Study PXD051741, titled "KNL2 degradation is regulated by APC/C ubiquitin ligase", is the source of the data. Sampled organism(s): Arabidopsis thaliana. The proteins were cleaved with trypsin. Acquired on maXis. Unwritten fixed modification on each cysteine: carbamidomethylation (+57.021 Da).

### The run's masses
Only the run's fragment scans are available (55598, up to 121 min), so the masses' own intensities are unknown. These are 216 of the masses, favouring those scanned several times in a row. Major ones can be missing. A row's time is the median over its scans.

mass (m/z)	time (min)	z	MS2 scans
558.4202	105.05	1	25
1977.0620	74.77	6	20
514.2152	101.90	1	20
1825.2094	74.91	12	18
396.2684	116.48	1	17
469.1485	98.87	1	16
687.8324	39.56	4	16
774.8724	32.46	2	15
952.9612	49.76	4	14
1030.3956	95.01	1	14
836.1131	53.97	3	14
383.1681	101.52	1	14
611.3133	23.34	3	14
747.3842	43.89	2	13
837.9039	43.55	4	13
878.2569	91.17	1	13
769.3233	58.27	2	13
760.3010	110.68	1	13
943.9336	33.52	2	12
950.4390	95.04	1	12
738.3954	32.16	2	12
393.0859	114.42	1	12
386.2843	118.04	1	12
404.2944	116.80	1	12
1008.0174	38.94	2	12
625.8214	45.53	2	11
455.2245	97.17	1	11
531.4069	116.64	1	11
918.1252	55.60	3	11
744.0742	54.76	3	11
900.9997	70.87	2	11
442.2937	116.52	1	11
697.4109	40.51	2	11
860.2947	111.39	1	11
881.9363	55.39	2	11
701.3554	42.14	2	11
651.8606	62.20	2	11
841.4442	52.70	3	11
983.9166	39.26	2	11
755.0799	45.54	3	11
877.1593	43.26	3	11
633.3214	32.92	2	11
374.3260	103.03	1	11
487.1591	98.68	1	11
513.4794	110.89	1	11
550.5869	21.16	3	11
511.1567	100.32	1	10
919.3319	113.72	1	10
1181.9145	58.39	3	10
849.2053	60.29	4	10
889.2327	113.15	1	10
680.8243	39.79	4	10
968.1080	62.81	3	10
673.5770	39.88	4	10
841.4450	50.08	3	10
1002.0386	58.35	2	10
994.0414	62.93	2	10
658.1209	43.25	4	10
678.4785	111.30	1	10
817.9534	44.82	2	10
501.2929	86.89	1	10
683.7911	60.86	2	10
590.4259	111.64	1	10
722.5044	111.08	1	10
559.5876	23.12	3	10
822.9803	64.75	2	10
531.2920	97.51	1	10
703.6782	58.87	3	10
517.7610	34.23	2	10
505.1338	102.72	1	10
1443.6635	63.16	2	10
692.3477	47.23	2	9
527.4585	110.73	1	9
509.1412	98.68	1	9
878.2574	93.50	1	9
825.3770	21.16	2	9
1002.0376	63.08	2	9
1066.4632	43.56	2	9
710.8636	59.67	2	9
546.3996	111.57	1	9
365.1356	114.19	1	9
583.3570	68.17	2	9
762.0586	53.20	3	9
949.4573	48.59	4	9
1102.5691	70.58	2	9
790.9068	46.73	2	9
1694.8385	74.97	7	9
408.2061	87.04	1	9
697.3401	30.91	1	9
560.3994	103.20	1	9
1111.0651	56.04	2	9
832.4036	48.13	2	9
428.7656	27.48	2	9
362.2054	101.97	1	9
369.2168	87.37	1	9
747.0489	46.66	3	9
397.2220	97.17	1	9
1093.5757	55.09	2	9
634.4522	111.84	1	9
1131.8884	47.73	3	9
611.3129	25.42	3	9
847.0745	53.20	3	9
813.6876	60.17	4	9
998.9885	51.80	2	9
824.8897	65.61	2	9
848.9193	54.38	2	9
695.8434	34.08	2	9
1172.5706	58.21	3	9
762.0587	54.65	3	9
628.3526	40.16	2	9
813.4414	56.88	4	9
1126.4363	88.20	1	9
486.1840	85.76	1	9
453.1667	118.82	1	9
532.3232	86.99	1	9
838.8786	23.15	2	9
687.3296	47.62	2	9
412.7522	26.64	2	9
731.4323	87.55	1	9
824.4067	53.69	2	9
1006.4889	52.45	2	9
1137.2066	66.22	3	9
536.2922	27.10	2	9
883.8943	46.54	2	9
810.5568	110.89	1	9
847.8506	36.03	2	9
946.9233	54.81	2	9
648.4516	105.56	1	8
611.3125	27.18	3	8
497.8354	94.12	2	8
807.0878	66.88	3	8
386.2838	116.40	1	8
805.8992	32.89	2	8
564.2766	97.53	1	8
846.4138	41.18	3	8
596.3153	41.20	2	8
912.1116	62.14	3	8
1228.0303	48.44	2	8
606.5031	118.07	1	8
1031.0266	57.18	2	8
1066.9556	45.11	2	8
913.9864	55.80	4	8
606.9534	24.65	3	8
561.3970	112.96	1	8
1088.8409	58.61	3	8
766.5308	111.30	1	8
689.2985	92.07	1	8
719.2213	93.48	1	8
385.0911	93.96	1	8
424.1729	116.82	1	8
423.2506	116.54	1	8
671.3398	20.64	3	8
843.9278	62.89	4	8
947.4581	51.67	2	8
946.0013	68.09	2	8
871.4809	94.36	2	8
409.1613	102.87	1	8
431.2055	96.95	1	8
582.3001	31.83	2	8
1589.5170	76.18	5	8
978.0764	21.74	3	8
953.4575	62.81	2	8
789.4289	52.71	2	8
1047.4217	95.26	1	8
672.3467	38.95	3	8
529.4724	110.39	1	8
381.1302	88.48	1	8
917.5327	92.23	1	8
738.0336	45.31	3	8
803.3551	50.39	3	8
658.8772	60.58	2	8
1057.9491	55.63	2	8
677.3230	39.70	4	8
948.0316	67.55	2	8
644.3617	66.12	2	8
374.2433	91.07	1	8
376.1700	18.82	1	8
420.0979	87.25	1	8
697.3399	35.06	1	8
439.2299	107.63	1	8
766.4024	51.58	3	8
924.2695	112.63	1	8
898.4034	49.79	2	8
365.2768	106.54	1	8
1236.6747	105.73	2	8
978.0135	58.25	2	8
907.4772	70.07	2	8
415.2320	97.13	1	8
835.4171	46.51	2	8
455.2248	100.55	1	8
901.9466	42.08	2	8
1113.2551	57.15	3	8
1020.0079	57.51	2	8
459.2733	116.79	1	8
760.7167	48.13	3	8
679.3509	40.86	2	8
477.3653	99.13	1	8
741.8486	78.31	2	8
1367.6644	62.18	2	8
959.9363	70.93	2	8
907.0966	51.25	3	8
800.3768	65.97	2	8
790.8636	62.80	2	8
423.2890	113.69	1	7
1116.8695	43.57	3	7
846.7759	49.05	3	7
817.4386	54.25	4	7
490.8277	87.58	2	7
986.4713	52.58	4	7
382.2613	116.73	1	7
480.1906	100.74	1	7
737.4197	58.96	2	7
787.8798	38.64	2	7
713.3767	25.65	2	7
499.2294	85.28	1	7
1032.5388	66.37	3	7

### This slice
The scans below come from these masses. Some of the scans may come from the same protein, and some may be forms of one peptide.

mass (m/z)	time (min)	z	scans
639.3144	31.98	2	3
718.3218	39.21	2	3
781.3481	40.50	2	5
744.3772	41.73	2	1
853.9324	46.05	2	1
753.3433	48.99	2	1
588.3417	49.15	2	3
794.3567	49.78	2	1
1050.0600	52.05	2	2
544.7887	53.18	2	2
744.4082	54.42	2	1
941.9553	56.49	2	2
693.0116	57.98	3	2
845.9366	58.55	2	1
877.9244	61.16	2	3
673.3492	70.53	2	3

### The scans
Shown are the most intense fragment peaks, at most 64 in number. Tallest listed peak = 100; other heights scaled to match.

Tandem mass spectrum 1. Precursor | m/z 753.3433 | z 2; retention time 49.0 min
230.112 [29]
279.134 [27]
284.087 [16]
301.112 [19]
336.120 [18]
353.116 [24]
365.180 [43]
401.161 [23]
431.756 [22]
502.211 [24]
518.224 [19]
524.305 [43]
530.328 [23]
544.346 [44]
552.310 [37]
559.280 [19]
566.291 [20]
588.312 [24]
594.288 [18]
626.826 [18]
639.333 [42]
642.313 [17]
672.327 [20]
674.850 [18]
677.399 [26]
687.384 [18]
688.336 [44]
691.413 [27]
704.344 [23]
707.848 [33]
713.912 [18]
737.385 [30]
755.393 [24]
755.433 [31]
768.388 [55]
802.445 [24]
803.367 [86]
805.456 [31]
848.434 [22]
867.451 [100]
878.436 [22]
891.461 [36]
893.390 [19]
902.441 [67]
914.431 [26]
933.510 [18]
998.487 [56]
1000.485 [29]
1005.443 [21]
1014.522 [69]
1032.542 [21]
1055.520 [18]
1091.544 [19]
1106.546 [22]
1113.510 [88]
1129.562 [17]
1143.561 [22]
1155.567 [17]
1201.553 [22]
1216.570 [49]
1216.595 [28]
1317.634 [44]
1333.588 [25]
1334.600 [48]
Fragment ions: 230.112 b3, 524.305 y4, 639.333 y5, 867.451 y7, 998.487 y8, 1113.510 y9, 1333.588 y11
Sequences that fit:
* TAGYDMDLDTYIK: 99%
Source protein: Pentatricopeptide repeat-containing protein At3g48250, chloroplastic (At3g48250, Q9STK5)

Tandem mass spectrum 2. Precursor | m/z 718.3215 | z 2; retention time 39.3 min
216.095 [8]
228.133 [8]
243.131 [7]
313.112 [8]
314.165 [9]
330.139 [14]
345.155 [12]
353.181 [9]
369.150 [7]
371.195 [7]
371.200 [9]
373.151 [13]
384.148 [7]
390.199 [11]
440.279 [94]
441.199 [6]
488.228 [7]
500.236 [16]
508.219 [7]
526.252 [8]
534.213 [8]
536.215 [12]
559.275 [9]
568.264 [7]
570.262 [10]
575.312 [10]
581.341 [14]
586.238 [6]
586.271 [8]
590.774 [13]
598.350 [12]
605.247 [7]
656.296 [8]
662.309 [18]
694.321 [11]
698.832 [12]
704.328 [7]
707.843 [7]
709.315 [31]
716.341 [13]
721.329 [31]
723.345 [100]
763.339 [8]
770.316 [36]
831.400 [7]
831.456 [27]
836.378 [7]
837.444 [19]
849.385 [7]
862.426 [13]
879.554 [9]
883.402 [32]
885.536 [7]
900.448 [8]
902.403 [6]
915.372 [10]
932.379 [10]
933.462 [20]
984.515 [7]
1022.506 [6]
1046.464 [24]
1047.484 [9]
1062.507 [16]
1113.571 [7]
Fragment ions: 373.151 b4-NH3, 526.252 y4, 536.215 b5-NH3, 709.315 p-H2O++, 763.339 b7-H2O, 770.316 y6, 883.402 y7, 1046.464 y8
Sequences that fit:
* QGGFYLDEDTYK: 90%
Source protein: Pentatricopeptide repeat-containing protein At3g48250, chloroplastic (At3g48250, Q9STK5)

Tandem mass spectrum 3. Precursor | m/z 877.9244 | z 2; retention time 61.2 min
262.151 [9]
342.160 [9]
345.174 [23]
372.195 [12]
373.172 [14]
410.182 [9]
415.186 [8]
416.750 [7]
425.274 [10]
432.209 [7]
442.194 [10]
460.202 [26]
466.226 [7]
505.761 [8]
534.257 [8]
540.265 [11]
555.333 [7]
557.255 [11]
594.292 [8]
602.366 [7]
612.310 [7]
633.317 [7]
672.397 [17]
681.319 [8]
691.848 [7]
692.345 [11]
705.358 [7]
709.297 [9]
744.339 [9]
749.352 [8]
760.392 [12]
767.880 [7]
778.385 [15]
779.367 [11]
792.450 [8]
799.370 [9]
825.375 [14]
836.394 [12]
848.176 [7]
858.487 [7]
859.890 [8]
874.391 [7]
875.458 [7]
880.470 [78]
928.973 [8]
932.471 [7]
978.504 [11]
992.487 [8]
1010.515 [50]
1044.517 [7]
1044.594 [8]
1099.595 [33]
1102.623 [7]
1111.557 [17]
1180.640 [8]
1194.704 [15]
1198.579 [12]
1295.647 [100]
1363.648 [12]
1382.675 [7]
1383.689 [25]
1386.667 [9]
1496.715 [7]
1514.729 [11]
Fragment ions: 345.174 a4, 373.172 b4, 432.209 a5, 442.194 b5-H2O, 460.202 b5, 505.761 y8++, 557.255 b6, 691.848 y12++, 692.345 y12++ iso1, 1010.515 y8, 1111.557 y9, 1198.579 y10, 1295.647 y11, 1382.675 y12
Sequences that fit:
* DSGLSPSTPLYSMMLR: 90%
Source protein: a variant or close relative of Pentatricopeptide repeat-containing protein At3g48250, chloroplastic (At3g48250, Q9STK5)

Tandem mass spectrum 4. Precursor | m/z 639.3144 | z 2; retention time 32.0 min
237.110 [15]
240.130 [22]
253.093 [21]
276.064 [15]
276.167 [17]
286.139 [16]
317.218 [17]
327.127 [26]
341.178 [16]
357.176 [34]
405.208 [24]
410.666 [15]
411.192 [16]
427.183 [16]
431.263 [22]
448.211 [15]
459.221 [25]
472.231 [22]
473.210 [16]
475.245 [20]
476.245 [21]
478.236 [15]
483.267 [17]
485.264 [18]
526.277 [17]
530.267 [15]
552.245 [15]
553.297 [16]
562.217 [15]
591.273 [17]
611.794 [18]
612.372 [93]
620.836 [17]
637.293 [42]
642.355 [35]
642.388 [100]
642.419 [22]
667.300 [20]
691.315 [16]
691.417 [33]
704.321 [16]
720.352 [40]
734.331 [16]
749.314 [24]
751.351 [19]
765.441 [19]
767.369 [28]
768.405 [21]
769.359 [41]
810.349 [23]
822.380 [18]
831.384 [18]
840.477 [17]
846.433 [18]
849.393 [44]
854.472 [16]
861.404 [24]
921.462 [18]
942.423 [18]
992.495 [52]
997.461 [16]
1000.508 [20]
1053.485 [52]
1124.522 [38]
Fragment ions: 286.139 b3, 357.176 b4, 734.331 y5-NH3, 751.351 y5, 822.380 y6, 921.462 y7, 992.495 y8
Sequences that fit:
* DAVAVAHFYER: 40%
Source protein: Pentatricopeptide repeat-containing protein At3g48250, chloroplastic (At3g48250, Q9STK5), if the peptide is right

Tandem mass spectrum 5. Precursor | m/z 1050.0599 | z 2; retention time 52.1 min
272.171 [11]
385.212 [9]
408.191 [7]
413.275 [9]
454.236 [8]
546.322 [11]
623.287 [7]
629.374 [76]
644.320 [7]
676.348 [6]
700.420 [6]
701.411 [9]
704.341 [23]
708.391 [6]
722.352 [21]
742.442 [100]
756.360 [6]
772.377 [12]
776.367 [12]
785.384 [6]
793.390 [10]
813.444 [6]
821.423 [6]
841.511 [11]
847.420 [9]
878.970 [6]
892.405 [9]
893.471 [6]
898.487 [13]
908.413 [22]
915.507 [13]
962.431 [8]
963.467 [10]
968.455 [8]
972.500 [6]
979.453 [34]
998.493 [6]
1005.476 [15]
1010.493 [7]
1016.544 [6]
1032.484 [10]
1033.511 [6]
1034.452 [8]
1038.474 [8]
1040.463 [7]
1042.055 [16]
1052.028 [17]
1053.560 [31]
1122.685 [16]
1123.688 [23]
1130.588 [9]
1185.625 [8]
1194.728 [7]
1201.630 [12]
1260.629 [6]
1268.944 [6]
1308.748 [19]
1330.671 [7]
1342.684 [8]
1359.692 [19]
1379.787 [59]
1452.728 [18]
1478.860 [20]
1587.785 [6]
Fragment ions: 272.171 y2, 413.275 b4, 629.374 y5, 700.420 y6, 785.384 y14-H2O++, 898.487 b8, 915.507 y8, 1016.544 y9, 1130.588 y10, 1201.630 y11, 1330.671 y12, 1452.728 b14-H2O, 1587.785 y14
Sequences that fit:
* VVTLVEQEANTNTAPFLPR: 99%
Source protein: Scarecrow-like protein 5 (SCL5, Q8H125)

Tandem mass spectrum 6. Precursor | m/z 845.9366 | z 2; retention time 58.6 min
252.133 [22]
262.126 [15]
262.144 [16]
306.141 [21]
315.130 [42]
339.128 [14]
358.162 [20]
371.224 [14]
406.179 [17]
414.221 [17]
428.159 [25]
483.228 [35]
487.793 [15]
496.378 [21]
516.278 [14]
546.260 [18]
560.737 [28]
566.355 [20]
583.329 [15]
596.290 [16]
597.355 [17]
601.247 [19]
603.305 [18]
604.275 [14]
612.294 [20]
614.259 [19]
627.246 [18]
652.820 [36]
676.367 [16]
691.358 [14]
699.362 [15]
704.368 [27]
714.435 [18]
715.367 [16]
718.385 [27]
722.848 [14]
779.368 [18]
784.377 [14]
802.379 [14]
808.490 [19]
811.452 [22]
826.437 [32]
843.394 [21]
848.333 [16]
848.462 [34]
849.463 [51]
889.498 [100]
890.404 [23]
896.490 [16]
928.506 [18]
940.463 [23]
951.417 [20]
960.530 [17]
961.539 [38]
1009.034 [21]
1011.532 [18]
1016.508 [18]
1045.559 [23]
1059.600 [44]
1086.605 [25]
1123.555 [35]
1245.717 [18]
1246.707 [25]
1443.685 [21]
Fragment ions: 315.130 b3, 428.159 b4-H2O, 614.259 b6-H2O, 784.377 b8-H2O, 802.379 b8, 889.498 y9, 960.530 y10, 1059.600 y11, 1245.717 y13
Sequences that fit:
* ENAMSVVAGEVSAVVTK: 90%
Source protein: Pentatricopeptide repeat-containing protein At3g48250, chloroplastic (At3g48250, Q9STK5)

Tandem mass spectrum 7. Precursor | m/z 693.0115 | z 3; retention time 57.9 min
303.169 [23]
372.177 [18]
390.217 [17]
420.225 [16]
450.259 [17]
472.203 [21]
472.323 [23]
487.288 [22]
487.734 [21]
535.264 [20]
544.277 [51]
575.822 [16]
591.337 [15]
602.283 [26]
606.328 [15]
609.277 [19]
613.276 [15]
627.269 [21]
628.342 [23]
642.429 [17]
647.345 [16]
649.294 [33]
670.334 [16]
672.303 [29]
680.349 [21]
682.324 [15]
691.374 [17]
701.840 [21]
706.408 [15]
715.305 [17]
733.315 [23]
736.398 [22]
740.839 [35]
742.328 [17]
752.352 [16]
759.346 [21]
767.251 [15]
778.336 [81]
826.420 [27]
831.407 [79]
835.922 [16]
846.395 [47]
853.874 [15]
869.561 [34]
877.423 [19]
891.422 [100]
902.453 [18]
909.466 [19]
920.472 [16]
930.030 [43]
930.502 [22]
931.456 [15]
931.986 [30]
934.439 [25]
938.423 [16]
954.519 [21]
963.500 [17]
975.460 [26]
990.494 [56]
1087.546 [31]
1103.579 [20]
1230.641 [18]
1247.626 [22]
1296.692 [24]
Fragment ions: 303.169 b3, 420.225 y3, 472.203 internal-LEND, 487.734 b9++, 535.264 b10-H2O++, 544.277 b10++, 602.283 b6, 649.294 y5, 672.303 internal-PDSMLQ, 715.305 b7-H2O, 733.315 b7, 778.336 y6, 846.395 b8, 891.422 y7, 990.494 y8, 1087.546 b10, 1103.579 y9
Sequences that fit:
* SSKPDSMLQLVLENDWSK: 99%
Source protein: Pentatricopeptide repeat-containing protein At3g48250, chloroplastic (At3g48250, Q9STK5)

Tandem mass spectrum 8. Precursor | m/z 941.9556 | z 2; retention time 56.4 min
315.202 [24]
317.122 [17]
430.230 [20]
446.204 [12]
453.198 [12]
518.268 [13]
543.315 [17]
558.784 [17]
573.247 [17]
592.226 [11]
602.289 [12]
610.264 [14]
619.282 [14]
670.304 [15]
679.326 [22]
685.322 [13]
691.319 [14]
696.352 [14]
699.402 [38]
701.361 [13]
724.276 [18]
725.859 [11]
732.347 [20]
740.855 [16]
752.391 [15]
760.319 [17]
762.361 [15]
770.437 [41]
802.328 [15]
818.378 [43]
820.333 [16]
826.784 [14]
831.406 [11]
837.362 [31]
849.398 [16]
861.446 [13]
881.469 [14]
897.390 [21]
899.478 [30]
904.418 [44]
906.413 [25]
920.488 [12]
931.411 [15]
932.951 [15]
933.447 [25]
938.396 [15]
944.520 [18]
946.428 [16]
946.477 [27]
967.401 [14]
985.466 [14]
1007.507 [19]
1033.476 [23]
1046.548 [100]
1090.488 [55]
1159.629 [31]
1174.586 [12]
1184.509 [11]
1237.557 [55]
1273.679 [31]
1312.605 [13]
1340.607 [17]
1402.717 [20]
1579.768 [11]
Fragment ions: 315.202 y3, 430.230 y4, 543.315 y5, 592.226 b5-H2O, 699.402 y7, 724.276 b6, 770.437 y8, 820.333 b7-NH3, 837.362 b7, 881.469 y9-H2O, 899.478 y9, 932.951 p-H2O++, 933.447 p-NH3++, 967.401 b8-NH3, 1046.548 y10, 1159.629 y11, 1184.509 b10, 1273.679 y12, 1312.605 a12, 1340.607 b12, 1402.717 y13
Sequences that fit:
* TDTYENLFEAGVIDPAK: 99%
Source protein: Chaperonin 60 subunit alpha 1, chloroplastic (CPN60A1, P21238)

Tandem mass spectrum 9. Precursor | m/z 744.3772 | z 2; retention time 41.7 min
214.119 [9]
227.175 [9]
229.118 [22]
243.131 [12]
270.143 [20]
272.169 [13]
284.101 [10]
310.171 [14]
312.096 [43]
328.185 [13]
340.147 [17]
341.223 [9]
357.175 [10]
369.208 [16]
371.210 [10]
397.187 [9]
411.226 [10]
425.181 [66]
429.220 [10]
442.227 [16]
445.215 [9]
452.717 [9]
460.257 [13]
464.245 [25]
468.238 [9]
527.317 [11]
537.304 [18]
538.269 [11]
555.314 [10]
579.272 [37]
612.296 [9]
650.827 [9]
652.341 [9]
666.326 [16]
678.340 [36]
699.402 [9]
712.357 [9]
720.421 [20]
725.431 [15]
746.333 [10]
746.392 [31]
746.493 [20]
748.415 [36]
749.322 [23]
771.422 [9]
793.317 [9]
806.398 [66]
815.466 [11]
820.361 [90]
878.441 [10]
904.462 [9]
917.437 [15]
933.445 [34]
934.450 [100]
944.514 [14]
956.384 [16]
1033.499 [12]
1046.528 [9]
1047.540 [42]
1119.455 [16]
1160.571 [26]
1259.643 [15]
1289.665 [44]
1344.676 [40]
Fragment ions: 229.118 b2, 328.185 b3, 442.227 b4, 527.317 a5, 537.304 b5-H2O, 555.314 b5, 749.322 y6, 820.361 y7, 933.445 y8, 1046.528 y9, 1160.571 y10, 1259.643 y11
Sequences that fit:
* EVVNLIACEGVER: 99%
Source protein: Scarecrow-like protein 5 (SCL5, Q8H125)

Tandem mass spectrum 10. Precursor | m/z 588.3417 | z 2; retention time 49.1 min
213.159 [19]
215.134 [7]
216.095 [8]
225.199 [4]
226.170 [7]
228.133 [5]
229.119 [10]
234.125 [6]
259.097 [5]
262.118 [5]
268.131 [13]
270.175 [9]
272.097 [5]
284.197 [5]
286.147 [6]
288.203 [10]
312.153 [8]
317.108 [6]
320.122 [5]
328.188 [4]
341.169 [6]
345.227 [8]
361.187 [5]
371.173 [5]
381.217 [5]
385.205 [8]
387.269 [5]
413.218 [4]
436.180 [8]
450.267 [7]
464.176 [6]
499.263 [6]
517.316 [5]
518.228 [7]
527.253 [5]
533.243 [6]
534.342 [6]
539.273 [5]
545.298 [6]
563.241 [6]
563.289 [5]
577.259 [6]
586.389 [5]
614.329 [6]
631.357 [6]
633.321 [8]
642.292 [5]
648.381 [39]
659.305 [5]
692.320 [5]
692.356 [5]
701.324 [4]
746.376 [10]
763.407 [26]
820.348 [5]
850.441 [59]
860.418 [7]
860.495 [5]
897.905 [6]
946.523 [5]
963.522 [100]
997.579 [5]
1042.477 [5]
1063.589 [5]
Fragment ions: 213.159 b2, 234.125 internal-NF-CO, 262.118 internal-NF, 288.203 y2, 317.108 internal-SDN, 361.187 internal-NFV, 387.269 y3, 464.176 internal-SDNF, 517.316 y4-NH3, 534.342 y4, 631.357 y5-NH3, 648.381 y5, 746.376 y6-NH3, 763.407 y6, 850.441 y7, 963.522 y8
Sequences that fit:
* LVLSDNFVIR: 99%
Source protein: Pentatricopeptide repeat-containing protein At3g48250, chloroplastic (At3g48250, Q9STK5)

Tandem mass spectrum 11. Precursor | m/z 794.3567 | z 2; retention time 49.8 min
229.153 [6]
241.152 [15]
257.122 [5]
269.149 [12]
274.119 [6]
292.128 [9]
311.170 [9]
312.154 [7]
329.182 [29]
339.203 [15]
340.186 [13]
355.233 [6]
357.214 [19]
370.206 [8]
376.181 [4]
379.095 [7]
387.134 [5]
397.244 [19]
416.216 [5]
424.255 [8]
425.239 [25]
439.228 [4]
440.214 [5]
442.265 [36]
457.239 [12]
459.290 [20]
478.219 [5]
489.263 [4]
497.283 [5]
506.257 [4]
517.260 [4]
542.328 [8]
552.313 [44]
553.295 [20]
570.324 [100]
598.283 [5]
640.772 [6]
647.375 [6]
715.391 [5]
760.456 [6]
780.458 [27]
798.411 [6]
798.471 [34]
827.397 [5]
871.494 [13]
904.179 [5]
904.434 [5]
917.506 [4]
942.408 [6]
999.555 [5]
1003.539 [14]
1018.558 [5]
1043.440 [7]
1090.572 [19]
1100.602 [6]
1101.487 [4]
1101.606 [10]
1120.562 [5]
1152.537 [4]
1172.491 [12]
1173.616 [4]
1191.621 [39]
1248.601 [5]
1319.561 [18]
Fragment ions: 241.152 a2, 269.149 b2, 416.216 b3, 478.219 y4, 942.408 y8, 1043.440 y9, 1172.491 y10, 1319.561 y11
Sequences that fit:
* [+26.0157]-ELFETDSVYDSEK: 40%
Source protein: Chaperonin 60 subunit alpha 1, chloroplastic (CPN60A1, P21238), if the peptide is right

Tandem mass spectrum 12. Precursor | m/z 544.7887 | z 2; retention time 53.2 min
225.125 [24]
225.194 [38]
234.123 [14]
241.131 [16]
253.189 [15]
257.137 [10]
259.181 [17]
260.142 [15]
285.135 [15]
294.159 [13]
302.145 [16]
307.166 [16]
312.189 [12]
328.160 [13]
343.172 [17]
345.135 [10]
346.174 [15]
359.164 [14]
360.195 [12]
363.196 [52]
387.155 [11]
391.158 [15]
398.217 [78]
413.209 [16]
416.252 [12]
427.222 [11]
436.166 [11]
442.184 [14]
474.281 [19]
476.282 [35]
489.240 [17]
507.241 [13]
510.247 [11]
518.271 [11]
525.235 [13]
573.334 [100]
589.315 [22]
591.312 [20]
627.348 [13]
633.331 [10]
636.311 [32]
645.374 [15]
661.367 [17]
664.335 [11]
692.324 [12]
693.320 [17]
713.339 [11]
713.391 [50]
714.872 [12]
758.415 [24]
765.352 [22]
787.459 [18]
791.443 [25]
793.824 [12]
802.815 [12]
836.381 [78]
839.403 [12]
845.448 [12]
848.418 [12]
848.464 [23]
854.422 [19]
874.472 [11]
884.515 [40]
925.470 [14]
Fragment ions: 225.194 a2, 253.189 b2, 343.172 y3-NH3, 360.195 y3, 489.240 y4, 636.311 y5, 765.352 y6, 836.381 y7
Sequences that fit:
* [+26.0157]-LLAEFENAR: 75%
Source protein: Chaperonin 60 subunit alpha 1, chloroplastic (CPN60A1, P21238), if the peptide is right

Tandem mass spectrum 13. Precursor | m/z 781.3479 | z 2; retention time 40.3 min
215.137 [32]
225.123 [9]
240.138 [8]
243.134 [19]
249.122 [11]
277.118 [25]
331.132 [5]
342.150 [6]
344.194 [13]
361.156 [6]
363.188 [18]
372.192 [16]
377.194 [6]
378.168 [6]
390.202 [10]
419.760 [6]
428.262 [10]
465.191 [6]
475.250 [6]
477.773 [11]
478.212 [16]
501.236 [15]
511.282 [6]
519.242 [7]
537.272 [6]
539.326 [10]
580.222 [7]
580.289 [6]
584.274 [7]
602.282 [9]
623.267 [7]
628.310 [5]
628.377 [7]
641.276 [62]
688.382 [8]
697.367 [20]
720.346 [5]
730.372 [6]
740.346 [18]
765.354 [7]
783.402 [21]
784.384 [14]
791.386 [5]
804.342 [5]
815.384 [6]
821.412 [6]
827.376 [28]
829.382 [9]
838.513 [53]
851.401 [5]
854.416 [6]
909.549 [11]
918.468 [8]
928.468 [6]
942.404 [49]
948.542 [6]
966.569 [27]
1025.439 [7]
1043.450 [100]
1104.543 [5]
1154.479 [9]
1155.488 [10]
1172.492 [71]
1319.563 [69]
Fragment ions: 215.137 a2, 225.123 b2-H2O, 243.134 b2, 249.122 internal-FE-CO, 277.118 internal-FE, 363.188 y3, 372.192 b3-H2O, 378.168 internal-FET, 390.202 b3, 478.212 y4, 501.236 b4-H2O, 519.242 b4, 602.282 b5-H2O, 623.267 y5-H2O, 641.276 y5, 740.346 y6, 804.342 b7-H2O, 827.376 y7, 942.404 y8, 1025.439 y9-H2O, 1043.450 y9, 1154.479 y10-H2O, 1155.488 y10-H2O iso1, 1172.492 y10, 1319.563 y11
Sequences that fit:
* ELFETDSVYDSEK: 99%
Source protein: Chaperonin 60 subunit alpha 1, chloroplastic (CPN60A1, P21238)

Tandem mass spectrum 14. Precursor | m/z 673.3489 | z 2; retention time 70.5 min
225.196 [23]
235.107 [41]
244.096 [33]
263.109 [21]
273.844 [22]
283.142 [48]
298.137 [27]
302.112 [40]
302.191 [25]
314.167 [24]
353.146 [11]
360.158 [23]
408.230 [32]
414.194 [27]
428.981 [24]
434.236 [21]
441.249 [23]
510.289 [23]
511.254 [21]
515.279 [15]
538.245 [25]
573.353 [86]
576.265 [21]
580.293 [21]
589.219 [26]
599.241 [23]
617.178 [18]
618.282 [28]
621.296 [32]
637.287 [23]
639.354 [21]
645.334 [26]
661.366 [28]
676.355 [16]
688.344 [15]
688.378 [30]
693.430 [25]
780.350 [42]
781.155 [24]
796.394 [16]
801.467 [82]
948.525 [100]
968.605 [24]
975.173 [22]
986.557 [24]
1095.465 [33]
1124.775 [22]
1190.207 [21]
Fragment ions: 235.107 b2, 573.353 y4, 688.378 y5, 801.467 y6, 948.525 y7
Sequences that fit:
* AYYFLDWVLR: 99%
Source protein: Pentatricopeptide repeat-containing protein At3g48250, chloroplastic (At3g48250, Q9STK5)

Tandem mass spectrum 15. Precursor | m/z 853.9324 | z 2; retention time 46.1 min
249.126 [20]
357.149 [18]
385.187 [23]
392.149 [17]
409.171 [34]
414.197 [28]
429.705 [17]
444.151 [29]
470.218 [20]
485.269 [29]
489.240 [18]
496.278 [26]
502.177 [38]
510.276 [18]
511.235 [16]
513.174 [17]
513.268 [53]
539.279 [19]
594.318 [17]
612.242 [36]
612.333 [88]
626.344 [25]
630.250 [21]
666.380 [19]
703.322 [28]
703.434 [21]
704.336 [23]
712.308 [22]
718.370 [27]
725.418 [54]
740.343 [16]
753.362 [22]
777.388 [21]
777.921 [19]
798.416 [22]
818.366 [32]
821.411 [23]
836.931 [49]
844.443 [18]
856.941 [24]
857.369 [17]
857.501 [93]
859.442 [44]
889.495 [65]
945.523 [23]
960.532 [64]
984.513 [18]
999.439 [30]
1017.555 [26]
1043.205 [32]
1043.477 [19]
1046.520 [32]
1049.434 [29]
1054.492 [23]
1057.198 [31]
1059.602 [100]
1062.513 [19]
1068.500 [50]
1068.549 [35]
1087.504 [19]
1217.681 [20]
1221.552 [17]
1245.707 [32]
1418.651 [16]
Relative to scan 6, the neutral mass is about 15.99 Da heavier. Recurring here: scan 6's y9, y10, y11 and y13. Shifted by that mass: scan 6's b8 to 818.366.
Fragment ions: 444.151 b4-H2O, 630.250 b6-H2O, 703.434 y7, 818.366 b8, 857.369 b9-H2O, 889.495 y9, 960.532 y10, 1059.602 y11, 1245.707 y13
Sequences that fit:
* ENAM[+15.9949]SVVAGEVSAVVTK: 90%
Source protein: Pentatricopeptide repeat-containing protein At3g48250, chloroplastic (At3g48250, Q9STK5)

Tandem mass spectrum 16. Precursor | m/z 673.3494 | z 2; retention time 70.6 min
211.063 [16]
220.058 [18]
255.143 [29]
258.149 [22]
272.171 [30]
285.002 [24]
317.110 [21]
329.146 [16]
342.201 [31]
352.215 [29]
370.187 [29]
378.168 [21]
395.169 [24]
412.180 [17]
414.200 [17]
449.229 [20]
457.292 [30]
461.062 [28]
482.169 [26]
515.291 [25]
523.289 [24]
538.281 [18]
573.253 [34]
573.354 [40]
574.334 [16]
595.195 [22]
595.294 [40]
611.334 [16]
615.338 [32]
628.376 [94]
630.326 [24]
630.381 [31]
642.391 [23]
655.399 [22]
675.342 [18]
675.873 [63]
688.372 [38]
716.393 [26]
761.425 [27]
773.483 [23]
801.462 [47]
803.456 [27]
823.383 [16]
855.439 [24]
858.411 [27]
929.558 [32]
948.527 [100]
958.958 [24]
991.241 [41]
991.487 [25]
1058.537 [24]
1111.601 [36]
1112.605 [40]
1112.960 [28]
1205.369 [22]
Same precursor as scan 14 and at about the same time. The peaks in common include scan 14's y4, y5, y6 and y7.
Fragment ions: 573.354 y4, 688.372 y5, 801.462 y6, 948.527 y7, 1111.601 y8, 1112.605 y8 iso1
Sequences that fit:
* AYYFLDWVLR: 99%
Source protein: Pentatricopeptide repeat-containing protein At3g48250, chloroplastic (At3g48250, Q9STK5)

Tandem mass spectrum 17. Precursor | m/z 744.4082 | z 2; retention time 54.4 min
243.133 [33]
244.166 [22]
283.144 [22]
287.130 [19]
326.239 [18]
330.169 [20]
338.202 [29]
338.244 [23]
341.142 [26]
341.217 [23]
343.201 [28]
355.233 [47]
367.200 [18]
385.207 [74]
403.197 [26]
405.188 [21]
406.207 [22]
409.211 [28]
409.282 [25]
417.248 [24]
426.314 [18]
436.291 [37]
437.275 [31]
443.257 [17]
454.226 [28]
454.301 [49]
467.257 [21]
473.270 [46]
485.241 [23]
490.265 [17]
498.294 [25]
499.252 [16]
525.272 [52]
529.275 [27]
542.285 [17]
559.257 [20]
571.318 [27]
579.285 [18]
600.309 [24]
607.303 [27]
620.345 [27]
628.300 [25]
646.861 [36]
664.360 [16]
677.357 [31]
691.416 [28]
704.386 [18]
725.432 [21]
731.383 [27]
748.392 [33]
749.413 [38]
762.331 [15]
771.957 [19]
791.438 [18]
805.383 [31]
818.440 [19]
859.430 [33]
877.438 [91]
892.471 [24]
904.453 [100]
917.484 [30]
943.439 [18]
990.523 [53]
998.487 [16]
Fragment ions: 367.200 b4-H2O, 385.207 b4, 473.270 y5, 498.294 b5, 620.345 y6, 677.357 y7, 731.383 y8-NH3, 748.392 y8, 859.430 y9-H2O, 877.438 y9, 990.523 y10
Sequences that fit:
* LGVDIIEAGFPAASK: 99%
Source protein: 2-isopropylmalate synthase 2, chloroplastic (IPMS2, Q9C550) (or a close relative)

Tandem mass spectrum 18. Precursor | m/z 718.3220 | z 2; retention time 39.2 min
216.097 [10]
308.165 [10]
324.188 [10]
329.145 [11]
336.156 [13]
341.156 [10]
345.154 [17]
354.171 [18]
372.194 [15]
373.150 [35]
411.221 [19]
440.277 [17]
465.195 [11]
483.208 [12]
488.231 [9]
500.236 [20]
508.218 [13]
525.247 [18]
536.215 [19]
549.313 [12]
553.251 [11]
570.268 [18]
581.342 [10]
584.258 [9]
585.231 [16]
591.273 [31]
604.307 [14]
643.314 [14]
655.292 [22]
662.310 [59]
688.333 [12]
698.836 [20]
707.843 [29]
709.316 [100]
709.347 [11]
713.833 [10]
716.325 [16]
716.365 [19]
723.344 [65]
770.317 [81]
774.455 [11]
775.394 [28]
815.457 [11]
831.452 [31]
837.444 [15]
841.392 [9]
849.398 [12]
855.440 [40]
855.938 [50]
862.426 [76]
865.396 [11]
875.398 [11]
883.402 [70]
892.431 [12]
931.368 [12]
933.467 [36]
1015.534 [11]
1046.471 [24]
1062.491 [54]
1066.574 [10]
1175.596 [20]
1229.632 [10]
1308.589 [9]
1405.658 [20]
The same precursor as scan 2 and at about the same time. The peaks in common include scan 2's y6, y7 and y8.
Fragment ions: 373.150 b4-NH3, 411.221 y3, 536.215 b5-NH3, 655.292 y5, 709.316 p-H2O++, 770.317 y6, 865.396 y7-H2O, 883.402 y7, 1046.471 y8
Sequences that fit:
* QGGFYLDEDTYK: 90%
Source protein: Pentatricopeptide repeat-containing protein At3g48250, chloroplastic (At3g48250, Q9STK5)

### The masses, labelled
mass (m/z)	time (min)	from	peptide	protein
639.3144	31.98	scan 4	DAVAVAHFYER (only a guess)	At3g48250, if the peptide is right
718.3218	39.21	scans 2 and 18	QGGFYLDEDTYK	At3g48250
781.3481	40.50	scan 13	ELFETDSVYDSEK	CPN60A1
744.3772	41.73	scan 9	EVVNLIACEGVER	SCL5
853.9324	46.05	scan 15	ENAM[+15.9949]SVVAGEVSAVVTK	At3g48250
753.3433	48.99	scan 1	TAGYDMDLDTYIK	At3g48250
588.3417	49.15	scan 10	LVLSDNFVIR	At3g48250
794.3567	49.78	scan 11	[+26.0157]-ELFETDSVYDSEK (only a guess)	CPN60A1, if the peptide is right
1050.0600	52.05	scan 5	VVTLVEQEANTNTAPFLPR	SCL5
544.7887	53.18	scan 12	[+26.0157]-LLAEFENAR (uncertain)	CPN60A1, if the peptide is right
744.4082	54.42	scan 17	LGVDIIEAGFPAASK	IPMS2 (or a close relative)
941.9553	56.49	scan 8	TDTYENLFEAGVIDPAK	CPN60A1
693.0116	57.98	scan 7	SSKPDSMLQLVLENDWSK	At3g48250
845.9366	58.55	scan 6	ENAMSVVAGEVSAVVTK	At3g48250
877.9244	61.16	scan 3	DSGLSPSTPLYSMMLR	a variant or close relative of At3g48250
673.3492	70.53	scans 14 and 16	AYYFLDWVLR	At3g48250

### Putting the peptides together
- Scans 1, 2, 3, 6, 7, 10, 14, 15, 16 and 18: 7 peptides of Pentatricopeptide repeat-containing protein At3g48250, chloroplastic (At3g48250, Q9STK5) or of its close relatives. Scan 4 may belong here too.
- Scans 5 and 9: 2 peptides of Scarecrow-like protein 5 (SCL5, Q8H125). These scans cover residues 462-480 and 517-529 of its 597 residues.
- Scans 8 and 13: 2 peptides of Chaperonin 60 subunit alpha 1, chloroplastic (CPN60A1, P21238). These scans cover residues 396-408 and 528-544 of its 586 residues. Scans 11 and 12 may belong here too.